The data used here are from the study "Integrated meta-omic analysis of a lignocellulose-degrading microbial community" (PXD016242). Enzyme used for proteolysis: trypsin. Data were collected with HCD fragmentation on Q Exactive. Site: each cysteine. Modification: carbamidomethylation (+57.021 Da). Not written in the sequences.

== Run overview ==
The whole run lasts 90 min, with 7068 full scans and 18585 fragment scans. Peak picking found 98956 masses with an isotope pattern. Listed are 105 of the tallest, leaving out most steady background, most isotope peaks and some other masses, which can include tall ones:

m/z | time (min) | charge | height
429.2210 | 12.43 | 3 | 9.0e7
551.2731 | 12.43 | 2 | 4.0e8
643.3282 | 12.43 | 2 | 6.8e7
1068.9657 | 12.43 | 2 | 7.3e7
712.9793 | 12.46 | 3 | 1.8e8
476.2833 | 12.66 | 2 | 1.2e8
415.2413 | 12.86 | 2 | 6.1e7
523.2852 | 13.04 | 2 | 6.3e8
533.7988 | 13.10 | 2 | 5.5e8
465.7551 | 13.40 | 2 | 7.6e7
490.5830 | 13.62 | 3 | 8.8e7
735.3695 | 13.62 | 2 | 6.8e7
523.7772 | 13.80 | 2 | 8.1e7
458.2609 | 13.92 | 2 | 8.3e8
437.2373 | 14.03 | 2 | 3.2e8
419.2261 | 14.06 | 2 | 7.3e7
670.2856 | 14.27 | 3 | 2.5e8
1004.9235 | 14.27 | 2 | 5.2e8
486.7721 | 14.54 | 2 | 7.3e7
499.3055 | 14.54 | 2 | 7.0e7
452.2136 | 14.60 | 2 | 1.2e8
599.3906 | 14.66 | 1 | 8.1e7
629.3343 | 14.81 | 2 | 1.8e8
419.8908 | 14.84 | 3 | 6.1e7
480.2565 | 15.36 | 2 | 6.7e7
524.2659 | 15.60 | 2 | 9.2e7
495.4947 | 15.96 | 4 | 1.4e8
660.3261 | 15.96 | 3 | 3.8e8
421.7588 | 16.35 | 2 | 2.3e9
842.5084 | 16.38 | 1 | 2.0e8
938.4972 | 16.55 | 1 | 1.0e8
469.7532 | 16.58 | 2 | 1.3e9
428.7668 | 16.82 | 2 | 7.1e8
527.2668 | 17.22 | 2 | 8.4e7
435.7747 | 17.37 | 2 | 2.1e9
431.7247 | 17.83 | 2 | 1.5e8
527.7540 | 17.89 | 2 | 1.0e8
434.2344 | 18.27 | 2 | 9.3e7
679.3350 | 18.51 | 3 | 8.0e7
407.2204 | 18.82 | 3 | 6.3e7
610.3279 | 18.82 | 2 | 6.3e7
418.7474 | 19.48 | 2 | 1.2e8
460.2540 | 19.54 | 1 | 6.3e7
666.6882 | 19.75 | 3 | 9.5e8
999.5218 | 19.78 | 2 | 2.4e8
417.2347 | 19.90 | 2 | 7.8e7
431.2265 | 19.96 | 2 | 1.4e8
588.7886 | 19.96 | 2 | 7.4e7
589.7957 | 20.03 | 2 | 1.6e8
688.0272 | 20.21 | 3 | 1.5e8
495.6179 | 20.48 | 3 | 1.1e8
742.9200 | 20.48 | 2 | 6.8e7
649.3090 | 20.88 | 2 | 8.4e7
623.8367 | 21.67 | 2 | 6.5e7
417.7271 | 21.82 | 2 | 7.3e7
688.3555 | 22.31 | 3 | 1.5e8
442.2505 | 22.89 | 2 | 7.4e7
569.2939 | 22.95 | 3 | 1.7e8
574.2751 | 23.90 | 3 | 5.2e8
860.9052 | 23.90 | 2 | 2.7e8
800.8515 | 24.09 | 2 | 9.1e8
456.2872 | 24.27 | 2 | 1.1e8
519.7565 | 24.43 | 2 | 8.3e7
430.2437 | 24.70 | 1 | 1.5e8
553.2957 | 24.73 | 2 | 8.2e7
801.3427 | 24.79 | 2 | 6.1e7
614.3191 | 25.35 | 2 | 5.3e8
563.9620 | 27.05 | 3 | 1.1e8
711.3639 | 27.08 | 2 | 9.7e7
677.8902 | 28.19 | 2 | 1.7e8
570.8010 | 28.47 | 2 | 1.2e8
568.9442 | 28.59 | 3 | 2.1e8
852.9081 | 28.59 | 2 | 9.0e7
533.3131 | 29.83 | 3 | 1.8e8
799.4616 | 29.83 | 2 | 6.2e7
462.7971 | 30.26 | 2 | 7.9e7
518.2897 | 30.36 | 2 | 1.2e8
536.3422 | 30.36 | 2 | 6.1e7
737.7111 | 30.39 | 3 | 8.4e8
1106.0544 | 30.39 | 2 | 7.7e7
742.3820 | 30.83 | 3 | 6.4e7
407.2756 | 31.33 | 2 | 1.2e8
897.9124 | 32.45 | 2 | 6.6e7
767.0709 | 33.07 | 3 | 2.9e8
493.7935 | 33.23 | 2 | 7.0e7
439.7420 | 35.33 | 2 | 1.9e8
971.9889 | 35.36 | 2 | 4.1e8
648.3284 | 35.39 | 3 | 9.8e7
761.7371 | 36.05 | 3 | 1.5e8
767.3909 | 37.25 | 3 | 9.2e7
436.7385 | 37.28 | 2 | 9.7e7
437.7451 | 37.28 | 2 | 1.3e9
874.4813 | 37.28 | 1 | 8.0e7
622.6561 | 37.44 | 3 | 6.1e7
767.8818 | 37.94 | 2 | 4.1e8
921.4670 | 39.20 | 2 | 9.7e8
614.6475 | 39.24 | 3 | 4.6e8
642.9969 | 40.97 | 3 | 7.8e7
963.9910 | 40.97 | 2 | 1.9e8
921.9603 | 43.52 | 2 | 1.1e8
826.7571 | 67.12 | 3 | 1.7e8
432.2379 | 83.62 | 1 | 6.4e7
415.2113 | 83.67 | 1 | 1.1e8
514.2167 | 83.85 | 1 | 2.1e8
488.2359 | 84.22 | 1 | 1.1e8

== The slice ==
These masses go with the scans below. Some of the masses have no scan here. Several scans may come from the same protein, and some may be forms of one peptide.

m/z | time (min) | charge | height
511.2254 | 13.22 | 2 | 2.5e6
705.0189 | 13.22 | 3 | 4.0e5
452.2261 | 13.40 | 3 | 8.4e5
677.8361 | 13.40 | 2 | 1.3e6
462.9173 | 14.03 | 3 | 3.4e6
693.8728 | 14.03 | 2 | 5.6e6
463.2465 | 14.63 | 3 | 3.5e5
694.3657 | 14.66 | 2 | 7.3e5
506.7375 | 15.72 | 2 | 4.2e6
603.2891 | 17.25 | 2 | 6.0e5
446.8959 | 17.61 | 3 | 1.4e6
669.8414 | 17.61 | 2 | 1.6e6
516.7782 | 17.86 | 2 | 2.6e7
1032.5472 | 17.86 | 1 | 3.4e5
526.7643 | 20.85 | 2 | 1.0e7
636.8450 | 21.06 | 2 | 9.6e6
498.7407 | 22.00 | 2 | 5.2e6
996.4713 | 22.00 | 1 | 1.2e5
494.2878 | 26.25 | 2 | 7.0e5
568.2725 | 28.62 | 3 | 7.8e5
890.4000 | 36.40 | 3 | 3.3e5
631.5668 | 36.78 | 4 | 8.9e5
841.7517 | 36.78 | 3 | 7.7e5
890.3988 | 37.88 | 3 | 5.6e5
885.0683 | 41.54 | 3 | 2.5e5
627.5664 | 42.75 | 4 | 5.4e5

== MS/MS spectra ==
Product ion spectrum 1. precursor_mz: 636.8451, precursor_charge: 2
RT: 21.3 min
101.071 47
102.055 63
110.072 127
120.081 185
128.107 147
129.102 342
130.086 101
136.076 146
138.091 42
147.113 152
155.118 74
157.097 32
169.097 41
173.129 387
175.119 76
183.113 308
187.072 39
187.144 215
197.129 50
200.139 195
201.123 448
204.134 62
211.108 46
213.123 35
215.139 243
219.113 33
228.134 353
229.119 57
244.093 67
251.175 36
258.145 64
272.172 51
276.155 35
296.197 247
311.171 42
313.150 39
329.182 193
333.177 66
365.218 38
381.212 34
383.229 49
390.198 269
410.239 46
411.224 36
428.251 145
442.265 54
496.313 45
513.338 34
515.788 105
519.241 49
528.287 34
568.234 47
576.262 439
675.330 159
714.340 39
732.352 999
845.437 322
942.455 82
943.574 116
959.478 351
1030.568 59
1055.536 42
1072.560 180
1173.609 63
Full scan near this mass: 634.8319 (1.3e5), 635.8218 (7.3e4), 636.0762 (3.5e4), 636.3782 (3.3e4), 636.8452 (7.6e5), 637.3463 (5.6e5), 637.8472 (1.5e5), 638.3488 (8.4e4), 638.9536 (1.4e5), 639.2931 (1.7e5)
Annotation:
mz,ion
147.113,y1 +K
276.155,y2 +E
333.177,y3 +G
390.198,y4 +G
519.241,y5 +E
576.262,y6 +G
675.330,y7 +V
732.352,y8 +G
845.437,y9 +I
959.478,y10 +N
1072.560,y11 +L
1173.609,y12 +T
201.123,b2 +VT
428.251,b4 +LN
129.102,y1-18
130.086,y1-17
258.145,y2-18
714.340,y8-18
942.455,y10-17
1055.536,y11-17
183.113,b2-18
296.197,b3-18
410.239,b4-18
411.224,b4-17
173.129,a2
157.097,int(GV)
187.072,int(GE)
187.144,int(TL-28)
197.129,int(TL-18)
200.139,int(LN-28)
215.139,int(TL)
228.134,int(LN)
244.093,int(GEG)
311.171,int(TLN-18)
329.182,int(TLN)
442.265,int(TLNI)
102.055,imm. E
Leading candidate: VTLNIGVGEGGEK, probability 99%

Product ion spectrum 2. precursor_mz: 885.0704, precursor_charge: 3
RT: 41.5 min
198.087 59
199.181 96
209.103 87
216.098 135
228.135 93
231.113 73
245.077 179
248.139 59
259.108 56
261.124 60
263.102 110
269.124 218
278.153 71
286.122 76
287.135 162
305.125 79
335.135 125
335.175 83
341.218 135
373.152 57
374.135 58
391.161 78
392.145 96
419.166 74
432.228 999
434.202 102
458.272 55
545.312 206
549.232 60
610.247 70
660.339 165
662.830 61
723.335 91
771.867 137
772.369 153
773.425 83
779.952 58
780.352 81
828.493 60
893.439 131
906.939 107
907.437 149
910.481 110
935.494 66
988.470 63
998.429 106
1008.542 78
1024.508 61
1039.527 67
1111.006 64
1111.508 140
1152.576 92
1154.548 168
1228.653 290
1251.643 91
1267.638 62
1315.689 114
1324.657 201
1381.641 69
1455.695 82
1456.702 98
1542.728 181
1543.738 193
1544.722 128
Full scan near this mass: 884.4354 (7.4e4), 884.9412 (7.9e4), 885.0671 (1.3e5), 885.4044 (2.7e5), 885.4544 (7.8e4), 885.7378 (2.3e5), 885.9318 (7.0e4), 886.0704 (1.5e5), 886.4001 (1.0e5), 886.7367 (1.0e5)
Annotation:
mz,ion
278.153,y2 +MK
335.175,y3 +G
432.228,y4 +P
545.312,y5 +I
660.339,y6 +D
773.425,y7 +I
910.481,y8 +H
1039.527,y9 +E
1154.548,y10 +D
1267.638,y11 +I
1324.657,y12 +G
662.830,y12^2
1455.695,y13 +M
1542.728,y14 +S
771.867,y14^2
906.939,y17^2 +GNV
988.470,y18^2 +Y
287.135,b3 +ASQ
434.202,b4 +F
549.232,b5 +D
261.124,y2-17
269.124,b3-18
198.087,int(SQ-18)
216.098,int(SQ)
245.077,int(DE)
263.102,int(FD)
286.122,int(PGM)
335.135,int(YGN)
374.135,int(FDE-18)
391.161,int(QFD)
392.145,int(FDE)
772.369,y14^2 M+1
907.437,y17^2 M+1
1456.702,y13 M+1
1543.738,y14 M+1
Leading candidate: ASQFDEYGNVSMGIDEHIDIPGMK, probability 99%

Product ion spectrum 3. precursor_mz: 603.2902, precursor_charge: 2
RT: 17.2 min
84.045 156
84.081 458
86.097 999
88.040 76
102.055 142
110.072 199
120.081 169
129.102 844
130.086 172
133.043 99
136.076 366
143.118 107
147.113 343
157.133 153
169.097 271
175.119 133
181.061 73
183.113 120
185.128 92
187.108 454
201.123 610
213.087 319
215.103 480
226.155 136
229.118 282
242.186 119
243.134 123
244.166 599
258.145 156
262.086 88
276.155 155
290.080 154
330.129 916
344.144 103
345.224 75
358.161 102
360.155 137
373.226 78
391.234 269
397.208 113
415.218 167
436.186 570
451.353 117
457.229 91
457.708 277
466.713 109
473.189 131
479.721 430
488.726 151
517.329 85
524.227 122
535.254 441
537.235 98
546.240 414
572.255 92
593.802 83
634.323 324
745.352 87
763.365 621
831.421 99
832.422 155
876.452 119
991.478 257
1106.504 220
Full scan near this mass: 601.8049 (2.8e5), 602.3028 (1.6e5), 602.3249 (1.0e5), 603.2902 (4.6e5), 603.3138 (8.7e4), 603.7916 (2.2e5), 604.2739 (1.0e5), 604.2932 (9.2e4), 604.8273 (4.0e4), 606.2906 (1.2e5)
Annotation:
mz,ion
147.113,y1 +K
276.155,y2 +E
436.186,y3 +C
535.254,y4 +V
634.323,y5 +V
763.365,y6 +E
876.452,y7 +I
991.478,y8 +D
1106.504,y9 +D
215.103,b2 +VD
330.129,b3 +D
572.255,b5 +IE
129.102,y1-18
130.086,y1-17
258.145,y2-18
745.352,y6-18
187.108,a2
201.123,int(DI-28)
229.118,int(DI)
243.134,int(IE)
262.086,int(CE-28)
290.080,int(CE)
344.144,int(DDI)
358.161,int(DIE)
457.229,int(DIEV)
473.189,int(DDIE)
84.045,imm. E-18
84.081,imm. K-17
86.097,imm. L/I
88.040,imm. D
102.055,imm. E
133.043,imm. C(cam)
Leading candidate: VDDIEVVCEK, probability 99%

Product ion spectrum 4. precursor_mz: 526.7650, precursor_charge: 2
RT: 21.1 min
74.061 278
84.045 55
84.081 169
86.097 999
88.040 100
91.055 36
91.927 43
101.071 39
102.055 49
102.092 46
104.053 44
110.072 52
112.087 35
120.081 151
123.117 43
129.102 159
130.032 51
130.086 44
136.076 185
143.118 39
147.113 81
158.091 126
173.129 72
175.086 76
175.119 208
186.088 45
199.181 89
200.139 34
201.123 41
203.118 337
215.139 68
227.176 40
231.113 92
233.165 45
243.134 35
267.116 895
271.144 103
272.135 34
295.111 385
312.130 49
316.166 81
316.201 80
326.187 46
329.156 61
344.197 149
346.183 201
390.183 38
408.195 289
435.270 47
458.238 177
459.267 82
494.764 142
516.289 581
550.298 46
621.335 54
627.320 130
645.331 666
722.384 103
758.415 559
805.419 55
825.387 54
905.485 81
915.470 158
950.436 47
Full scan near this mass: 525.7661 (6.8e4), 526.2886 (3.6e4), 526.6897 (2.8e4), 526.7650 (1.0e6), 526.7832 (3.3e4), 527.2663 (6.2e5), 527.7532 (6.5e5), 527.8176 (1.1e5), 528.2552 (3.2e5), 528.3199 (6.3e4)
Annotation:
mz,ion
175.119,y1 +R
346.183,y3 +GN
459.267,y4 +I
516.289,y5 +G
645.331,y6 +E
758.415,y7 +L
905.485,y8 +F
295.111,b2 +M(+15.99)F
408.195,b3 +L
158.091,y1-17
272.135,y2-17
329.156,y3-17
627.320,y6-18
231.113,b2-64
344.197,b3-64
390.183,b3-18
267.116,a2
494.764,precursor-64^2
215.139,int(LE-28)
243.134,int(LE)
84.045,imm. E-18
86.097,imm. L/I
102.055,imm. E
104.053,imm. M
112.087,imm. R-17
120.081,imm. F
Leading candidate: M(+15.99)FLEGIGNR, probability 99%

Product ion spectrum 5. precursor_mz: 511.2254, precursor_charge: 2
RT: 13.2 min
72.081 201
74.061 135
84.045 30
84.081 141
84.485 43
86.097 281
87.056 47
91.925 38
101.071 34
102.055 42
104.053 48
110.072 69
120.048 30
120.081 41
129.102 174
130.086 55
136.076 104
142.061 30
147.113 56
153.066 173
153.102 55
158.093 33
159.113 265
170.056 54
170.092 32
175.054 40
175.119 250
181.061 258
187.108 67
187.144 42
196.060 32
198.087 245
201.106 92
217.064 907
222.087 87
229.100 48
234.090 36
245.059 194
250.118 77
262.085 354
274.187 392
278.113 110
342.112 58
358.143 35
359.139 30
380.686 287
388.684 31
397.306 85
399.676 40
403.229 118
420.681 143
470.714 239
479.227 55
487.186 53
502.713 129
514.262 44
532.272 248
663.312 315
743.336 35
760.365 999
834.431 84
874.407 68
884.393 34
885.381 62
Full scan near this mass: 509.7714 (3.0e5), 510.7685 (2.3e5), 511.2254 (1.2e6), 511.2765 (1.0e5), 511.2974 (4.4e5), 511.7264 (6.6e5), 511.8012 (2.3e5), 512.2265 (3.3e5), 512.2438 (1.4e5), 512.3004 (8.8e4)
Annotation:
mz,ion
175.119,y1 +R
274.187,y2 +V
403.229,y3 +E
532.272,y4 +E
663.312,y5 +M
760.365,y6 +P
380.686,y6^2
874.407,y7 +N
262.085,b2 +M(+15.99)N
359.139,b3 +P
158.093,y1-17
514.262,y4-18
743.336,y6-17
198.087,b2-64
245.059,b2-17
342.112,b3-17
120.048,a1
234.090,a2
479.227,precursor-64^2
502.713,precursor-17^2
201.106,int(PM-28)
229.100,int(PM)
358.143,int(PME)
487.186,int(PMEE)
72.081,imm. V
84.045,imm. E-18
87.056,imm. N
102.055,imm. E
104.053,imm. M
Leading candidate: M(+15.99)NPMEEVR, probability 99%

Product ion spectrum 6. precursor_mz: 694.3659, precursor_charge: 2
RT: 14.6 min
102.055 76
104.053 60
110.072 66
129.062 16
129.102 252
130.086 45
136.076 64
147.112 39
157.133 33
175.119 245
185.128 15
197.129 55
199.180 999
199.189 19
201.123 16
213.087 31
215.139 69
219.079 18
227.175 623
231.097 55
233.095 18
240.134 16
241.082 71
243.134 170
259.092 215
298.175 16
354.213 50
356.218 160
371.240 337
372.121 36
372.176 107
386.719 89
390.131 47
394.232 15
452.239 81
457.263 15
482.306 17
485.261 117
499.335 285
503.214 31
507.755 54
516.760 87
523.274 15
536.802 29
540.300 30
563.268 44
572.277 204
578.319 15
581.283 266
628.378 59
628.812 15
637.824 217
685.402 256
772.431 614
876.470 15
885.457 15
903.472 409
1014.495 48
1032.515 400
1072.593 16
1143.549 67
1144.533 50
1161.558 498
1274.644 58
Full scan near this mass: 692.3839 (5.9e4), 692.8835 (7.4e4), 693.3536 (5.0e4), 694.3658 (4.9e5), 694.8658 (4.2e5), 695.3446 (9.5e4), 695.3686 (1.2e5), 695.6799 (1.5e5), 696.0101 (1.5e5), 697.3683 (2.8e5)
Annotation:
mz,ion
175.119,y1 +R
371.240,y3 +PV
499.335,y4 +K
628.378,y5 +Q(+0.98)
685.402,y6 +G
772.431,y7 +S
386.719,y7^2
903.472,y8 +M
452.239,y8^2
1032.515,y9 +E
516.760,y9^2
1161.558,y10 +E
581.283,y10^2
1274.644,y11 +L
637.824,y11^2
227.175,b2 +LL
356.218,b3 +E
485.261,b4 +E
354.213,y3-17
482.306,y4-17
885.457,y8-18
1014.495,y9-18
507.755,y9-18^2
1143.549,y10-18
1144.533,y10-17
572.277,y10-18^2
628.812,y11-18^2
199.180,a2
457.263,a4
197.129,int(PV)
215.139,int(LE-28)
219.079,int(MS)
231.097,int(EE-28)
241.082,int(EE-18)
243.134,int(LE)
259.092,int(EE)
372.121,int(EEM-18)
372.176,int(LEE)
390.131,int(EEM)
503.214,int(LEEM)
102.055,imm. E
104.053,imm. M
Leading candidate: LLEEMSGQ(+0.98)KPVR, probability 99%

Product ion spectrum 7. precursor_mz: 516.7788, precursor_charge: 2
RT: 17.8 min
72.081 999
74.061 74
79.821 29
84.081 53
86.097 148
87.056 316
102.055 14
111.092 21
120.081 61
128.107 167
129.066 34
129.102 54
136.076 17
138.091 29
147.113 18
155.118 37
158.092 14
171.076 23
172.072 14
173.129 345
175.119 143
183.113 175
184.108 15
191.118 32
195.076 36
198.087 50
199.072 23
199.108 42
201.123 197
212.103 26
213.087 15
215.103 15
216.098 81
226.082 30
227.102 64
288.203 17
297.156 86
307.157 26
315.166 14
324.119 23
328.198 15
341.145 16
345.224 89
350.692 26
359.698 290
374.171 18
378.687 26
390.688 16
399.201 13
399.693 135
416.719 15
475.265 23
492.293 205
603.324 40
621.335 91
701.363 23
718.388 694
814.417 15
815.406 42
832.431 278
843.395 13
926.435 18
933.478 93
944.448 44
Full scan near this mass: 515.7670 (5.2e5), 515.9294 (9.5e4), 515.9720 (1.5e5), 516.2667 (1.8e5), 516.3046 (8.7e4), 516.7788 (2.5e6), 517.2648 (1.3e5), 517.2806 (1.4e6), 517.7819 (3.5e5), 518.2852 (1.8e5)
Annotation:
mz,ion
175.119,y1 +R
288.203,y2 +I
345.224,y3 +G
492.293,y4 +F
621.335,y5 +E
718.388,y6 +P
359.698,y6^2
832.431,y7 +N
416.719,y7^2
933.478,y8 +T
201.123,b2 +VT
315.166,b3 +N
158.092,y1-17
328.198,y3-17
475.265,y4-17
603.324,y5-18
701.363,y6-17
350.692,y6-18^2
814.417,y7-18
815.406,y7-17
183.113,b2-18
297.156,b3-18
173.129,a2
184.108,int(NP-28)
198.087,int(TN-18)
199.108,int(PE-28)
212.103,int(NP)
216.098,int(TN)
227.102,int(PE)
341.145,int(NPE)
374.171,int(PEF)
72.081,imm. V
74.061,imm. T
86.097,imm. L/I
87.056,imm. N
102.055,imm. E
120.081,imm. F
Leading candidate: VTNPEFGIR, probability 99%

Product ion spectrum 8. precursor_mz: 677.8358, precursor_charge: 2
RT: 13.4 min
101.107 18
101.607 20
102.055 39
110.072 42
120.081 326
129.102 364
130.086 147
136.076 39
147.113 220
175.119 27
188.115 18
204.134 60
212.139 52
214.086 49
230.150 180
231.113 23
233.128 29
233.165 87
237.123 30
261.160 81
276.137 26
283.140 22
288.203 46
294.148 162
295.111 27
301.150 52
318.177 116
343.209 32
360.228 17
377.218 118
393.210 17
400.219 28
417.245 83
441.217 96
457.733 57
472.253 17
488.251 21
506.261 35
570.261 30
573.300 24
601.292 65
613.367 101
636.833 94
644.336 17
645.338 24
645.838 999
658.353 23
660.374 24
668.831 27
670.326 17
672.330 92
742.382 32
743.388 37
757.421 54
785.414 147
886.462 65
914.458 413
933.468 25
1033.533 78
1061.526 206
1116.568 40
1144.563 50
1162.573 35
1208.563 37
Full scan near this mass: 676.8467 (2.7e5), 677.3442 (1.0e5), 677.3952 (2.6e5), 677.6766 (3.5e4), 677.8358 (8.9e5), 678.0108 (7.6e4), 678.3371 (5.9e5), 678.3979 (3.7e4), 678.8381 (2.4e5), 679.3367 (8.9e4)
Annotation:
mz,ion
147.113,y1 +K
294.148,y2 +M(+15.99)
441.217,y3 +F
570.261,y4 +E
343.209,b3 +VSR
472.253,b4 +E
601.292,b5 +E
301.150,b5^2
672.330,b6 +A
785.414,b7 +I
393.210,b7^2
914.458,b8 +E
457.733,b8^2
1061.526,b9 +F
1208.563,b10 +M(+15.99)
129.102,y1-18
130.086,y1-17
230.150,y2-64
276.137,y2-18
377.218,y3-64
506.261,y4-64
1144.563,b10-64
573.300,a5
644.336,a6
757.421,a7
886.462,a8
1033.533,a9
645.838,precursor-64^2
668.831,precursor-18^2
101.107,imm. K
102.055,imm. E
120.081,imm. F
Leading candidate: VSREEAIEFM(+15.99)K, probability 99%

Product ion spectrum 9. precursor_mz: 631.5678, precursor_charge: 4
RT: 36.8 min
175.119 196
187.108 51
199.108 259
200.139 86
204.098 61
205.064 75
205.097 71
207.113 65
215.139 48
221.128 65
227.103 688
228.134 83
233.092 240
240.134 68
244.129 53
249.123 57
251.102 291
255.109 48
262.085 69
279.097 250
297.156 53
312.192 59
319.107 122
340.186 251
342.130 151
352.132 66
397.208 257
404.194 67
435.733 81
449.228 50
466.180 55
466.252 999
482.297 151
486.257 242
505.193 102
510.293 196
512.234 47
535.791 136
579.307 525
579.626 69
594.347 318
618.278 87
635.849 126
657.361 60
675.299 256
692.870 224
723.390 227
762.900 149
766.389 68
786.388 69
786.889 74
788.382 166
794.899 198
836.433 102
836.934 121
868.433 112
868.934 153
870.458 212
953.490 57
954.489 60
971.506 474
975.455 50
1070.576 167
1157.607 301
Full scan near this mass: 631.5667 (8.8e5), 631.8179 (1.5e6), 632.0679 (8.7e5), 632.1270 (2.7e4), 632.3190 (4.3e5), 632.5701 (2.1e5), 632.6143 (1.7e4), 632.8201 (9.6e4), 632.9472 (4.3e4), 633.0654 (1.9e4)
Annotation:
mz,ion
175.119,y1 +R
466.252,y4 +PGH
594.347,y5 +K
723.390,y6 +E
870.458,y7 +F
435.733,y7^2
971.506,y8 +T
486.257,y8^2
1070.576,y9 +V
535.791,y9^2
1157.607,y10 +S
579.307,y10^2
635.849,y11^2 +L
692.870,y12^2 +N
766.389,y13^2 +M(+15.99)
794.899,y14^2 +G
868.433,y15^2 +F
953.490,y17^2 +GI
279.097,b2 +YD
505.193,b4 +PE
618.278,b5 +I
675.299,b6 +G
788.382,b7 +I
449.228,y4-17
762.900,y14-64^2
786.388,y14-17^2
836.433,y15-64^2
251.102,a2
187.108,int(SV)
199.108,int(PE-28)
200.139,int(NL-28)
205.064,int(GM(+15.99))
205.097,int(FG)
221.128,int(TF-28)
227.103,int(PE)
228.134,int(NL)
249.123,int(TF)
262.085,int(M(+15.99)N)
319.107,int(GM(+15.99)N)
340.186,int(PEI)
342.130,int(DPE)
352.132,int(FGM(+15.99))
397.208,int(PEIG)
510.293,int(PEIGI)
657.361,int(PEIGIF)
786.889,y14-17^2 M+1
836.934,y15-64^2 M+1
868.934,y15^2 M+1
Leading candidate: YDPEIGIFGM(+15.99)NLSVTFEKPGHR, probability 99%

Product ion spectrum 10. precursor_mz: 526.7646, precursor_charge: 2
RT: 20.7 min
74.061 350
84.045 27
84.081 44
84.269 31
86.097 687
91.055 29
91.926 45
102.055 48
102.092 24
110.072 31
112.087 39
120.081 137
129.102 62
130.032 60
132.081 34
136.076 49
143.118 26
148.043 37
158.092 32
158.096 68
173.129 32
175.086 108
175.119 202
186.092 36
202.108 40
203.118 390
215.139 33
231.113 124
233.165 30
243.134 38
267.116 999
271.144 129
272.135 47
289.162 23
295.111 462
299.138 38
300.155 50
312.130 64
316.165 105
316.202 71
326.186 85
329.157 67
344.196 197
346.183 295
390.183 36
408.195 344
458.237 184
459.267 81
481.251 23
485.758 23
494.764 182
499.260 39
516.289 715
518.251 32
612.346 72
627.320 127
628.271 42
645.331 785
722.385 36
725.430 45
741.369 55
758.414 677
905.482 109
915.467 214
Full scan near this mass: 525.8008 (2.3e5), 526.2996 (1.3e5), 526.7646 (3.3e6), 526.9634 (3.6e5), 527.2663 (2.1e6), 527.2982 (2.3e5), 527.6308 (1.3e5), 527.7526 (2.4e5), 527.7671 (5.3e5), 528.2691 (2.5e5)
Same precursor as scan 4 and at about the same time. The peaks in common include that scan's b3, y1, y3, y4, y5, y6, y7 and y8.
Annotation:
mz,ion
175.119,y1 +R
289.162,y2 +N
346.183,y3 +G
459.267,y4 +I
516.289,y5 +G
645.331,y6 +E
758.414,y7 +L
905.482,y8 +F
295.111,b2 +M(+15.99)F
408.195,b3 +L
158.092,y1-17
272.135,y2-17
329.157,y3-17
499.260,y5-17
627.320,y6-18
231.113,b2-64
344.196,b3-64
390.183,b3-18
267.116,a2
494.764,precursor-64^2
518.251,precursor-17^2
215.139,int(LE-28)
243.134,int(LE)
300.155,int(LEG)
84.045,imm. E-18
86.097,imm. L/I
102.055,imm. E
112.087,imm. R-17
120.081,imm. F
Leading candidate: M(+15.99)FLEGIGNR, probability 99%

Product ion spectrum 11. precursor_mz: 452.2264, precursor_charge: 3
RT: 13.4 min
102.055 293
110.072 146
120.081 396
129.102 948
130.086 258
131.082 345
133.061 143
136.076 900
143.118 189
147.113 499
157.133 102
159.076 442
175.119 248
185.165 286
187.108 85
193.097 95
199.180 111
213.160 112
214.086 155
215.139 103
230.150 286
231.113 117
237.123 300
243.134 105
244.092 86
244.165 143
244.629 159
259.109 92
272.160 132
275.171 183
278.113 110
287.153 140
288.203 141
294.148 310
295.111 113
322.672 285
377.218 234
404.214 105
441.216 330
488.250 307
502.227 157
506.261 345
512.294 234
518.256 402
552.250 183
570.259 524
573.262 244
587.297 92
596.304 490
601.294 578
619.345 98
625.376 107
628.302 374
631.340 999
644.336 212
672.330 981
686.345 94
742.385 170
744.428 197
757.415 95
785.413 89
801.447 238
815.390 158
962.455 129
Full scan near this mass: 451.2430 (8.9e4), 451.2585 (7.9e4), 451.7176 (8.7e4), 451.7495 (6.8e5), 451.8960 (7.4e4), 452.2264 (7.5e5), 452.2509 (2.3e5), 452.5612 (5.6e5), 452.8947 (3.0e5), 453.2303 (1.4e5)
The same neutral mass as scan 8, at another charge and at about the same time. The peaks in common include scan 8's b5, b6, b7, y1, y2, y3 and y4.
Annotation:
mz,ion
147.113,y1 +K
294.148,y2 +M(+15.99)
441.216,y3 +F
570.259,y4 +E
628.302,y10^2
187.108,b2 +VS
601.294,b5 +REE
672.330,b6 +A
785.413,b7 +I
129.102,y1-18
130.086,y1-17
230.150,y2-64
377.218,y3-64
506.261,y4-64
552.250,y4-18
619.345,y5-64
596.304,y10-64^2
644.336,a6
757.415,a7
502.227,int(SREE)
102.055,imm. E
120.081,imm. F
Leading candidate: VSREEAIEFM(+15.99)K, probability 99%
Further peaks fit a co-eluting peptide: TGILNEGAK/2 at m/z 451.75, with b2 159.076, b3 272.160, y3 275.171, y4 404.214, y5 518.256, y6 631.340, y7 744.428, y8 801.447

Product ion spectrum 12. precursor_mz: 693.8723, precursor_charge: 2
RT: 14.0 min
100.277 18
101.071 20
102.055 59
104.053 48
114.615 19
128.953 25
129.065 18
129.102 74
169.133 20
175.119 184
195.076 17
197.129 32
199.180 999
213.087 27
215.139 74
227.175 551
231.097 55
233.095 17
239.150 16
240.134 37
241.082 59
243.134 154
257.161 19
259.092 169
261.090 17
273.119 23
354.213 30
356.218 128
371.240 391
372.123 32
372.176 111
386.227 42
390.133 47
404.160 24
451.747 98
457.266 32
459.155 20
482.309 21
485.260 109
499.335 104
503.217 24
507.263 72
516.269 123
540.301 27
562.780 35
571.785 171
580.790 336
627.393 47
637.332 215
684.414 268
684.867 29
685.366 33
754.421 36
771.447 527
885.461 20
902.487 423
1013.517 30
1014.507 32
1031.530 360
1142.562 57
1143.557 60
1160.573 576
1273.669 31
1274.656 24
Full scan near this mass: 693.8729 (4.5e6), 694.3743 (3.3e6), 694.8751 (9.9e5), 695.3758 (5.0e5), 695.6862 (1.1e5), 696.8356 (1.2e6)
Relative to scan 6, this peptide measures about 0.99 Da lighter. The peaks in common include that scan's b2, b3, b4, y1, y3 and y4. Shifted by that mass, divided by the ion's charge: that scan's y5 to 627.393, y6 to 684.414, y7 to 771.447, y7^2 to 386.227, y8 to 902.487.
Annotation:
mz,ion
175.119,y1 +R
371.240,y3 +PV
499.335,y4 +K
627.393,y5 +Q
684.414,y6 +G
771.447,y7 +S
386.227,y7^2
902.487,y8 +M
451.747,y8^2
1031.530,y9 +E
516.269,y9^2
1160.573,y10 +E
580.790,y10^2
637.332,y11^2 +L
227.175,b2 +LL
356.218,b3 +E
485.260,b4 +E
257.161,y2-17
354.213,y3-17
482.309,y4-17
754.421,y7-17
885.461,y8-17
1013.517,y9-18
1014.507,y9-17
507.263,y9-18^2
1142.562,y10-18
571.785,y10-18^2
199.180,a2
457.266,a4
684.867,precursor-18^2
685.366,precursor-17^2
169.133,int(PV-28)
197.129,int(PV)
215.139,int(LE-28)
231.097,int(EE-28)
233.095,int(EM-28)
241.082,int(EE-18)
243.134,int(LE)
259.092,int(EE)
261.090,int(EM)
273.119,int(SGQ)
372.123,int(EEM-18)
372.176,int(LEE)
390.133,int(EEM)
404.160,int(MSGQ)
503.217,int(LEEM)
101.071,imm. Q
102.055,imm. E
104.053,imm. M
1143.557,y10-18 M+1
Leading candidate: LLEEMSGQKPVR, probability 99%

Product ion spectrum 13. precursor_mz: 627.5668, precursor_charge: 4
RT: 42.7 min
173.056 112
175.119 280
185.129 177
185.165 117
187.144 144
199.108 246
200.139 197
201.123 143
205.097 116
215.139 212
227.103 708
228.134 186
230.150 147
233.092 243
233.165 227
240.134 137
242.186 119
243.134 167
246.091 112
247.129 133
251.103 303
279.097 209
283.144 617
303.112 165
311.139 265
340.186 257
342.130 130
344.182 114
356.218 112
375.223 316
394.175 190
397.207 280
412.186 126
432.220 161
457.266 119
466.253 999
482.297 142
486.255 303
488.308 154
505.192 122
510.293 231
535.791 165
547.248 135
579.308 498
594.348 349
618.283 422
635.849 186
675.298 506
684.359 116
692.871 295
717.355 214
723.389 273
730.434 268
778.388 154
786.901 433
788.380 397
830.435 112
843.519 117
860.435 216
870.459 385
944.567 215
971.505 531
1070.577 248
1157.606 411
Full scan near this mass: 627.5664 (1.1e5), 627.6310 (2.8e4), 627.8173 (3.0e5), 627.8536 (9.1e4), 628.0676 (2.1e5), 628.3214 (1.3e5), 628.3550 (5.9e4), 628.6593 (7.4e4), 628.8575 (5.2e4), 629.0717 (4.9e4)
Against scan 9, the neutral mass is about 16.00 Da lighter. Shared peaks include that scan's y8, y8^2, y9, y9^2, y10, y10^2, y11^2 and y12^2. Shifted by that mass, divided by the ion's charge: scan 9's y14^2 to 786.901, y15^2 to 860.435.
Annotation:
mz,ion
175.119,y1 +R
466.253,y4 +PGH
594.348,y5 +K
723.389,y6 +E
870.459,y7 +F
971.505,y8 +T
486.255,y8^2
1070.577,y9 +V
535.791,y9^2
1157.606,y10 +S
579.308,y10^2
635.849,y11^2 +L
692.871,y12^2 +N
786.901,y14^2 +GM
860.435,y15^2 +F
279.097,b2 +YD
505.192,b4 +PE
618.283,b5 +I
675.298,b6 +G
788.380,b7 +I
778.388,b21^3
684.359,y12-17^2
251.103,a2
199.108,int(PE-28)
200.139,int(NL-28)
201.123,int(LS)
205.097,int(FG)
215.139,int(EI-28)
227.103,int(PE)
228.134,int(NL)
243.134,int(EI)
246.091,int(MN)
303.112,int(GMN)
340.186,int(PEI)
342.130,int(DPE)
397.207,int(PEIG)
510.293,int(PEIGI)
Leading candidate: YDPEIGIFGMNLSVTFEKPGHR, probability 99%

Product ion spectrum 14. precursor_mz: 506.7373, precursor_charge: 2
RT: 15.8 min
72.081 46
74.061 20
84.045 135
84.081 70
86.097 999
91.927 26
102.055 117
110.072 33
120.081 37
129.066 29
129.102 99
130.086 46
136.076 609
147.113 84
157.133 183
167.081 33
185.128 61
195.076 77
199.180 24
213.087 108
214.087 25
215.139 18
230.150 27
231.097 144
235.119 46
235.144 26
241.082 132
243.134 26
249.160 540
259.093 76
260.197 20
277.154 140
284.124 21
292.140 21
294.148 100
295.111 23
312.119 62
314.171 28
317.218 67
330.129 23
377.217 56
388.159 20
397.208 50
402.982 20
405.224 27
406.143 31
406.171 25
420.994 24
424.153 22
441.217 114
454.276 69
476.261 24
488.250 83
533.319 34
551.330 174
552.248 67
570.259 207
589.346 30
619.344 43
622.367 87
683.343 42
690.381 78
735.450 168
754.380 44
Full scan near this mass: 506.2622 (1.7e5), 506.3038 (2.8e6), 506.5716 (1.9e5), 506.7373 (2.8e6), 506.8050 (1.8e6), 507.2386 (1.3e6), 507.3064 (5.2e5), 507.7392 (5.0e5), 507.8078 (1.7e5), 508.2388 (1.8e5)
Against scan 8, this peptide measures about 342.20 Da lighter. Shared peaks include scan 8's y1, y2, y3 and y4. Shifted by that mass: scan 8's b5 to 259.093 (b2 here), b6 to 330.129 (b3 here).
Annotation:
mz,ion
147.113,y1 +K
294.148,y2 +M(+15.99)
441.217,y3 +F
570.259,y4 +E
683.343,y5 +I
754.380,y6 +A
259.093,b2 +EE
330.129,b3 +A
129.102,y1-18
130.086,y1-17
230.150,y2-64
377.217,y3-64
552.248,y4-18
619.344,y5-64
690.381,y6-64
241.082,b2-18
312.119,b3-18
102.055,a1
231.097,a2
314.171,int(EAI)
406.143,int(EFM(+15.99)-18)
424.153,int(EFM(+15.99))
84.045,imm. E-18
84.081,imm. K-17
86.097,imm. L/I
120.081,imm. F
Leading candidate: EEAIEFM(+15.99)K, probability 99%
Further peaks fit a co-eluting peptide: YIIAPHGLK/2 at m/z 506.30, with y2 260.197, b2 277.154, y3 317.218, y4 454.276, y5 551.330, y6 622.367, y7 735.450

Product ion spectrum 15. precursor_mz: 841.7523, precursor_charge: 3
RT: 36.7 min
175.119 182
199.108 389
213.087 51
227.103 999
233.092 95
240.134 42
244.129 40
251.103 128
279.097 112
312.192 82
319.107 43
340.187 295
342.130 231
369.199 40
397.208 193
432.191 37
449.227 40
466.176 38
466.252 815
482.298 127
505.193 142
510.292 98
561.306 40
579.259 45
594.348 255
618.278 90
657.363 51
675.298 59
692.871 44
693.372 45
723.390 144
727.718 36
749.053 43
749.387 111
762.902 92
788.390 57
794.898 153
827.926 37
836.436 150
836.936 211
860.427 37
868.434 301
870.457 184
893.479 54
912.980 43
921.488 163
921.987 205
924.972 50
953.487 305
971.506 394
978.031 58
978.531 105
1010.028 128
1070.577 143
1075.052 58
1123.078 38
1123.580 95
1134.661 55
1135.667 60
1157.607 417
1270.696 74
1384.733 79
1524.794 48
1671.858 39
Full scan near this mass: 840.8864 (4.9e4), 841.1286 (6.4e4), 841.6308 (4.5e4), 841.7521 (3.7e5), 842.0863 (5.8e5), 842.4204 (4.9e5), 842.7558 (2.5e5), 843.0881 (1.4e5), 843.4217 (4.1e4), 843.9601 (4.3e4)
The same neutral mass as scan 9, at another charge and at about the same time. The peaks in common include that scan's y7, y8, y9, y10, y12^2, y14^2, y15^2 and y17^2.
Annotation:
mz,ion
175.119,y1 +R
369.199,y3 +GH
466.252,y4 +P
594.348,y5 +K
723.390,y6 +E
870.457,y7 +F
971.506,y8 +T
1070.577,y9 +V
1157.607,y10 +S
1270.696,y11 +L
1384.733,y12 +N
692.871,y12^2
794.898,y14^2 +GM(+15.99)
868.434,y15^2 +F
924.972,y16^2 +I
953.487,y17^2 +G
1010.028,y18^2 +I
1123.078,y20^2 +PE
749.053,y20^3
279.097,b2 +YD
505.193,b4 +PE
618.278,b5 +I
675.298,b6 +G
788.390,b7 +I
449.227,y4-17
1524.794,y14-64
762.902,y14-64^2
1671.858,y15-64
836.436,y15-64^2
921.488,y17-64^2
978.031,y18-64^2
251.103,a2
199.108,int(PE-28)
213.087,int(DP)
227.103,int(PE)
319.107,int(GM(+15.99)N)
340.187,int(PEI)
342.130,int(DPE)
397.208,int(PEIG)
432.191,int(GM(+15.99)NL)
466.176,int(FGM(+15.99)N)
510.292,int(PEIGI)
657.363,int(PEIGIF)
693.372,y12^2 M+1
749.387,y20^3 M+1
836.936,y15-64^2 M+1
921.987,y17-64^2 M+1
978.531,y18-64^2 M+1
1123.580,y20^2 M+1
Leading candidate: YDPEIGIFGM(+15.99)NLSVTFEKPGHR, probability 99%

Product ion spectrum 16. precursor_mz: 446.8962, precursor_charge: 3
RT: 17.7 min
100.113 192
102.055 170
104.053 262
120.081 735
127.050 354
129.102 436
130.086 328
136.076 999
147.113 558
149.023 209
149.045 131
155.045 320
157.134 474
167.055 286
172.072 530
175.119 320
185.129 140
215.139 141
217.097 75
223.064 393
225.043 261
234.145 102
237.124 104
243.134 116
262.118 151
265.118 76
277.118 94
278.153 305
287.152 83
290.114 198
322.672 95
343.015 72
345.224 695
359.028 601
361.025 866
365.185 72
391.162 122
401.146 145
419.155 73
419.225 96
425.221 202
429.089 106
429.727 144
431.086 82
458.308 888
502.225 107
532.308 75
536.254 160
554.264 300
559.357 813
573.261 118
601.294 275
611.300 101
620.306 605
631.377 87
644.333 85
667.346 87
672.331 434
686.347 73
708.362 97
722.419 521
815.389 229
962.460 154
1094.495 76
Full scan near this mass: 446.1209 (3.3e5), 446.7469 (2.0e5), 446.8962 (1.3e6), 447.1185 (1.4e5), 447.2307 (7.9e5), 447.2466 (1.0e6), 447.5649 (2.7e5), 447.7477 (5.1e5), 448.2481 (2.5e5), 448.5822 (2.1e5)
Compared with scan 8, this peptide measures about 15.99 Da lighter. Recurring here: scan 8's b5, b6 and y1. Shifted by that mass: that scan's y2 to 278.153, y3 to 425.221, y4 to 554.264.
Annotation:
mz,ion
147.113,y1 +K
278.153,y2 +M
425.221,y3 +F
554.264,y4 +E
667.346,y5 +I
620.306,y10^2
601.294,b5
672.331,b6 +A
129.102,y1-18
130.086,y1-17
536.254,y4-18
611.300,y10-18^2
644.333,a6
502.225,int(SREE)
102.055,imm. E
104.053,imm. M
120.081,imm. F
Leading candidate: VSREEAIEFMK, probability 99%

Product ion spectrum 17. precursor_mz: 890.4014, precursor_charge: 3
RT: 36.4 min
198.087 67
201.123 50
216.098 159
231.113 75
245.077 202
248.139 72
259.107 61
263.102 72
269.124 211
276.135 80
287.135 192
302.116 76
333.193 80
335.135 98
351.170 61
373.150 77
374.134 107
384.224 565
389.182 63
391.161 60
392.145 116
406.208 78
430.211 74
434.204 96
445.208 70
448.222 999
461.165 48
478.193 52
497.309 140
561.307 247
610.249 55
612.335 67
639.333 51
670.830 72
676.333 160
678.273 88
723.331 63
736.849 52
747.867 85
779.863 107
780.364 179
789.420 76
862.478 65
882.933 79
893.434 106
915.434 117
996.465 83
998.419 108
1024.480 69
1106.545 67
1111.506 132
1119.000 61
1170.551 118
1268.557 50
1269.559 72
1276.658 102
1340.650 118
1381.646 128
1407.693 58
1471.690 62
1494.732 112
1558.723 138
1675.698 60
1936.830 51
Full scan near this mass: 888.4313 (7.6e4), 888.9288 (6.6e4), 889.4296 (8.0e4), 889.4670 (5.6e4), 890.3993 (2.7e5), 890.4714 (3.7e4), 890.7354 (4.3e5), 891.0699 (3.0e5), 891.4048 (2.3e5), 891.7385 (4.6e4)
Compared with scan 2, the neutral mass is about 15.99 Da heavier. Recurring here: that scan's b3 and b4. Shifted by that mass: that scan's y3 to 351.170, y4 to 448.222, y5 to 561.307, y6 to 676.333, y7 to 789.420.
Annotation:
mz,ion
351.170,y3 +GM(+15.99)K
448.222,y4 +P
561.307,y5 +I
676.333,y6 +D
789.420,y7 +I
1170.551,y10 +DEH
1340.650,y12 +GI
670.830,y12^2
1471.690,y13 +M
1558.723,y14 +S
779.863,y14^2
996.465,y18^2
287.135,b3 +ASQ
434.204,b4 +F
678.273,b6 +DE
384.224,y4-64
430.211,y4-18
497.309,y5-64
612.335,y6-64
862.478,y8-64
1106.545,y10-64
1276.658,y12-64
1407.693,y13-64
1494.732,y14-64
747.867,y14-64^2
269.124,b3-18
406.208,a4
198.087,int(SQ-18)
216.098,int(SQ)
245.077,int(DE)
248.139,int(QF-28)
263.102,int(FD)
276.135,int(QF)
302.116,int(PGM(+15.99))
335.135,int(YGN)
374.134,int(FDE-18)
389.182,int(SMGI)
391.161,int(QFD)
392.145,int(FDE)
478.193,int(SQFD)
780.364,y14^2 M+1
Leading candidate: ASQFDEYGNVSMGIDEHIDIPGM(+15.99)K, probability 99%

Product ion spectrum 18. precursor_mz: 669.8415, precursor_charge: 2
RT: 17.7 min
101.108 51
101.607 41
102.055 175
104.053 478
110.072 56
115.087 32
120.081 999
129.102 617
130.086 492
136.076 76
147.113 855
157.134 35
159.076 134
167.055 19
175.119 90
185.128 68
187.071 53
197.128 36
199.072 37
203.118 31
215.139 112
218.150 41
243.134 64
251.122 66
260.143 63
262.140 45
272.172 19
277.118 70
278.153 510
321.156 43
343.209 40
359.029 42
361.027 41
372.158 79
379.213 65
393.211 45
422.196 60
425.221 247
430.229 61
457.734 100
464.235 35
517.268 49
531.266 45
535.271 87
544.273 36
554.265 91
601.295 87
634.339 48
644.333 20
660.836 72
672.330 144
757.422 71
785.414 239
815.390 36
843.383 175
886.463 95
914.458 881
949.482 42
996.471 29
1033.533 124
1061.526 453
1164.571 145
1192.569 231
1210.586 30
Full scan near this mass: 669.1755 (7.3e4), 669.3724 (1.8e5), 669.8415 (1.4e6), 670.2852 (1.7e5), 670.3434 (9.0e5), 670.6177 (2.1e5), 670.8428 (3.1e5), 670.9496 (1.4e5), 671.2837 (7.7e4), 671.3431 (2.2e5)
The same neutral mass as scan 16, in a different charge state and at about the same time. The peaks in common include that scan's b5, b6, y1, y2, y3 and y4.
Annotation:
mz,ion
147.113,y1 +K
278.153,y2 +M
425.221,y3 +F
554.265,y4 +E
996.471,y8
343.209,b3 +VSR
601.295,b5 +EE
672.330,b6 +A
785.414,b7 +I
393.211,b7^2
914.458,b8 +E
457.734,b8^2
1061.526,b9 +F
531.266,b9^2
1192.569,b10 +M
129.102,y1-18
130.086,y1-17
260.143,y2-18
644.333,a6
757.422,a7
886.463,a8
1033.533,a9
1164.571,a10
660.836,precursor-18^2
157.134,int(AI-28)
185.128,int(AI)
215.139,int(IE-28)
243.134,int(IE)
277.118,int(EF)
101.108,imm. K
102.055,imm. E
104.053,imm. M
120.081,imm. F
Leading candidate: VSREEAIEFMK, probability 99%

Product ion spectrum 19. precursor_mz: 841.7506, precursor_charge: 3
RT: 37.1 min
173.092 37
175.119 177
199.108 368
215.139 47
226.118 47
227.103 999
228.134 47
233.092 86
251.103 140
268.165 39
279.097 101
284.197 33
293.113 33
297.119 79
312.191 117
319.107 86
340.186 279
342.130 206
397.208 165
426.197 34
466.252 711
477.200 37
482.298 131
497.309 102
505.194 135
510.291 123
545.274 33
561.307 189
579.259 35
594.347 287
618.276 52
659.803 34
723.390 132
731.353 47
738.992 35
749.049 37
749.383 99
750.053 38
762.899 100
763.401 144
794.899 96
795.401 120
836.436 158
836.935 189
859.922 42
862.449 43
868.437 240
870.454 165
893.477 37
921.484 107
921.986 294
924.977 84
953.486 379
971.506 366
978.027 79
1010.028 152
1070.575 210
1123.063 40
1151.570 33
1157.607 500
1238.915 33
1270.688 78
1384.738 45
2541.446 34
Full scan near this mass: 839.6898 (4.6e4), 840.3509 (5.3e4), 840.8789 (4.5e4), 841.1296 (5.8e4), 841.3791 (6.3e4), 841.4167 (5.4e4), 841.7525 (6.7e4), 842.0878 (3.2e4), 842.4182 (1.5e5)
The same precursor as scan 15 and at about the same time. The peaks in common include that scan's y11, y12, y14^2, y15^2, y16^2, y17^2, y18^2 and y20^3.
Annotation:
mz,ion
175.119,y1 +R
466.252,y4 +PGH
594.347,y5 +K
723.390,y6 +E
870.454,y7 +F
971.506,y8 +T
1070.575,y9 +V
1157.607,y10 +S
1270.688,y11 +L
1384.738,y12 +N
794.899,y14^2 +GM(+15.99)
868.437,y15^2 +F
924.977,y16^2 +I
953.486,y17^2 +G
1010.028,y18^2 +I
749.049,y20^3 +PE
279.097,b2 +YD
505.194,b4 +PE
618.276,b5 +I
762.899,y14-64^2
836.436,y15-64^2
859.922,y15-17^2
921.484,y17-64^2
978.027,y18-64^2
251.103,a2
477.200,a4
199.108,int(PE-28)
227.103,int(PE)
228.134,int(NL)
284.197,int(IGI)
319.107,int(GM(+15.99)N)
340.186,int(PEI)
342.130,int(DPE)
397.208,int(PEIG)
510.291,int(PEIGI)
763.401,y14-64^2 M+1
795.401,y14^2 M+1
836.935,y15-64^2 M+1
Leading candidate: YDPEIGIFGM(+15.99)NLSVTFEKPGHR, probability 99%

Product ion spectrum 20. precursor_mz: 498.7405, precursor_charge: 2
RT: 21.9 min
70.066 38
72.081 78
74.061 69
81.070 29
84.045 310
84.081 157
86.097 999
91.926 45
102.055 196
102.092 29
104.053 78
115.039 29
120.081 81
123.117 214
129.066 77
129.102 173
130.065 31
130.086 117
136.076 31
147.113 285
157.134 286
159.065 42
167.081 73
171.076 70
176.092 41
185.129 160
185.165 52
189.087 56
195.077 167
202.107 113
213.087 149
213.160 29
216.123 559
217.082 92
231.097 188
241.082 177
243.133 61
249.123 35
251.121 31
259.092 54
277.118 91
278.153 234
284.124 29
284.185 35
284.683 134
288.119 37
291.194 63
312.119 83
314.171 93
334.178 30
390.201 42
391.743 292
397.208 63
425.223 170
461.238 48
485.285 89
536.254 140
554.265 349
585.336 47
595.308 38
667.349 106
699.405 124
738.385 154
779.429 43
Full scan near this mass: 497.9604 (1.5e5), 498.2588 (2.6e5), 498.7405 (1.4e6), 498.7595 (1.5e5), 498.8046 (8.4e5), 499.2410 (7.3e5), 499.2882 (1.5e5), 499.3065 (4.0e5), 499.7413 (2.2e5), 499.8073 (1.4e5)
Compared with scan 14, this peptide measures about 15.99 Da lighter. The peaks in common include that scan's b2 and y1. Moved by the same mass: scan 14's y2 to 278.153, y3 to 425.223, y4 to 554.265, y5 to 667.349, y6 to 738.385.
Annotation:
mz,ion
147.113,y1 +K
278.153,y2 +M
425.223,y3 +F
554.265,y4 +E
667.349,y5 +I
334.178,y5^2
738.385,y6 +A
259.092,b2 +EE
129.102,y1-18
130.086,y1-17
536.254,y4-18
241.082,b2-18
312.119,b3-18
102.055,a1
231.097,a2
157.134,int(AI-28)
185.129,int(AI)
243.133,int(IE)
249.123,int(EF-28)
277.118,int(EF)
314.171,int(EAI)
390.201,int(IEF)
461.238,int(AIEF)
84.045,imm. E-18
84.081,imm. K-17
86.097,imm. L/I
104.053,imm. M
120.081,imm. F
Leading candidate: EEAIEFMK, probability 99%

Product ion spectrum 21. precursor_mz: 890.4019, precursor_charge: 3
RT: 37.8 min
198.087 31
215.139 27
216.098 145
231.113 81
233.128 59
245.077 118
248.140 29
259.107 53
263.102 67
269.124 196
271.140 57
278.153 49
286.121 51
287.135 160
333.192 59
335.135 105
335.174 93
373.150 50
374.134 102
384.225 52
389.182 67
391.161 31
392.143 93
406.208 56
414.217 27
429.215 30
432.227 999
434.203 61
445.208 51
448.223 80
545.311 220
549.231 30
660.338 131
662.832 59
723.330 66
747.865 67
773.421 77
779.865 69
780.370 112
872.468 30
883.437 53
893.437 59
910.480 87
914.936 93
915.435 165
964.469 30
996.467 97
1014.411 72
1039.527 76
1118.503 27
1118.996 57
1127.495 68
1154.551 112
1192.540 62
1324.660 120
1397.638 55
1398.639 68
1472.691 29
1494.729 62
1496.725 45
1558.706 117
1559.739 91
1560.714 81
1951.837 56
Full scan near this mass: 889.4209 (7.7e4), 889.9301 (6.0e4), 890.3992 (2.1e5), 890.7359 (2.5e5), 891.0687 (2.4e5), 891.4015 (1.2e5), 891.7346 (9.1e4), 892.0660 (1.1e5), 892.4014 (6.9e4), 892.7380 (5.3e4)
The same precursor as scan 17. A modification may sit on another residue here, which would move the fragments between the two sites. The peaks in common include scan 17's b3, b4, y14^2 and y18^2.
Annotation:
mz,ion
278.153,y2 +MK
335.174,y3 +G
432.227,y4 +P
545.311,y5 +I
660.338,y6 +D
773.421,y7 +I
910.480,y8 +H
1039.527,y9 +E
1154.551,y10 +D
1324.660,y12 +GI
662.832,y12^2
779.865,y14^2 +SM(+15.99)
914.936,y17^2 +GNV
996.467,y18^2 +Y
1118.503,y20^2 +DE
287.135,b3 +ASQ
434.203,b4 +F
549.231,b5 +D
414.217,y4-18
1494.729,y14-64
747.865,y14-64^2
964.469,y18-64^2
269.124,b3-18
406.208,a4
198.087,int(SQ-18)
216.098,int(SQ)
245.077,int(DE)
263.102,int(FD)
271.140,int(GNV)
286.121,int(PGM)
335.135,int(YGN)
374.134,int(FDE-18)
391.161,int(QFD)
392.143,int(FDE)
780.370,y14^2 M+1
915.435,y17^2 M+1
1118.996,y20^2 M+1
Leading candidate: ASQFDEYGNVSM(+15.99)GIDEHIDIPGMK, probability 99%

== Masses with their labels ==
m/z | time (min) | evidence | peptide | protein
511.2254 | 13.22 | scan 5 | M(+15.99)NPMEEVR | rpl5
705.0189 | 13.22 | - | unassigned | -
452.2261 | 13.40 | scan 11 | VSREEAIEFM(+15.99)K | rpl5
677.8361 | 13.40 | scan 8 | VSREEAIEFM(+15.99)K | rpl5
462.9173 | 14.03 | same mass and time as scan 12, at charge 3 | LLEEMSGQKPVR | rpl5
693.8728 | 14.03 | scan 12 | LLEEMSGQKPVR | rpl5
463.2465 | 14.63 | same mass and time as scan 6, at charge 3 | LLEEMSGQ(+0.98)KPVR | rpl5
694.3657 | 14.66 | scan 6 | LLEEMSGQ(+0.98)KPVR | rpl5
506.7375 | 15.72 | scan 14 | EEAIEFM(+15.99)K | rpl5
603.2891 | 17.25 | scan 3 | VDDIEVVCEK | Pyruvate flavodoxin/ferredoxin oxidoreductase domain protein (A3DI15)
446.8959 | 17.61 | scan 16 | VSREEAIEFMK | rpl5
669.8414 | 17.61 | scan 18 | VSREEAIEFMK | rpl5
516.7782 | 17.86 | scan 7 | VTNPEFGIR | rpl5
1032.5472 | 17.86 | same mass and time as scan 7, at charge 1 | VTNPEFGIR | rpl5
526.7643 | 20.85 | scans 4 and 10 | M(+15.99)FLEGIGNR | rpl5
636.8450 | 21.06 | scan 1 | VTLNIGVGEGGEK | rpl5
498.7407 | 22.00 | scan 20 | EEAIEFMK | rpl5
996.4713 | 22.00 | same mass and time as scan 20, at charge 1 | EEAIEFMK | rpl5
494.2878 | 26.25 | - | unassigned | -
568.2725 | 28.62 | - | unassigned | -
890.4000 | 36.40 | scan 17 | ASQFDEYGNVSMGIDEHIDIPGM(+15.99)K | rpl5
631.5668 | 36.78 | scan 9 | YDPEIGIFGM(+15.99)NLSVTFEKPGHR | rpl5
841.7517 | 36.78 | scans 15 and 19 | YDPEIGIFGM(+15.99)NLSVTFEKPGHR | rpl5
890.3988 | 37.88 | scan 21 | ASQFDEYGNVSM(+15.99)GIDEHIDIPGMK | rpl5
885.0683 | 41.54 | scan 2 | ASQFDEYGNVSMGIDEHIDIPGMK | rpl5
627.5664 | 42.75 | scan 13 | YDPEIGIFGMNLSVTFEKPGHR | rpl5

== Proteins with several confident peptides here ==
- Scans 1, 2, 4, 5, 6, 7, 8, 9, 10, 11, 12, 13, 14, 15, 16, 17, 18, 19, 20 and 21: 9 peptides of Large ribosomal subunit protein uL5 (rpl5, O26124, Methanothermobacter thermautotrophicus). These scans cover residues 1-8, 12-24, 31-42, 47-55, 77-85, 88-133 and 150-160 of its 168 residues.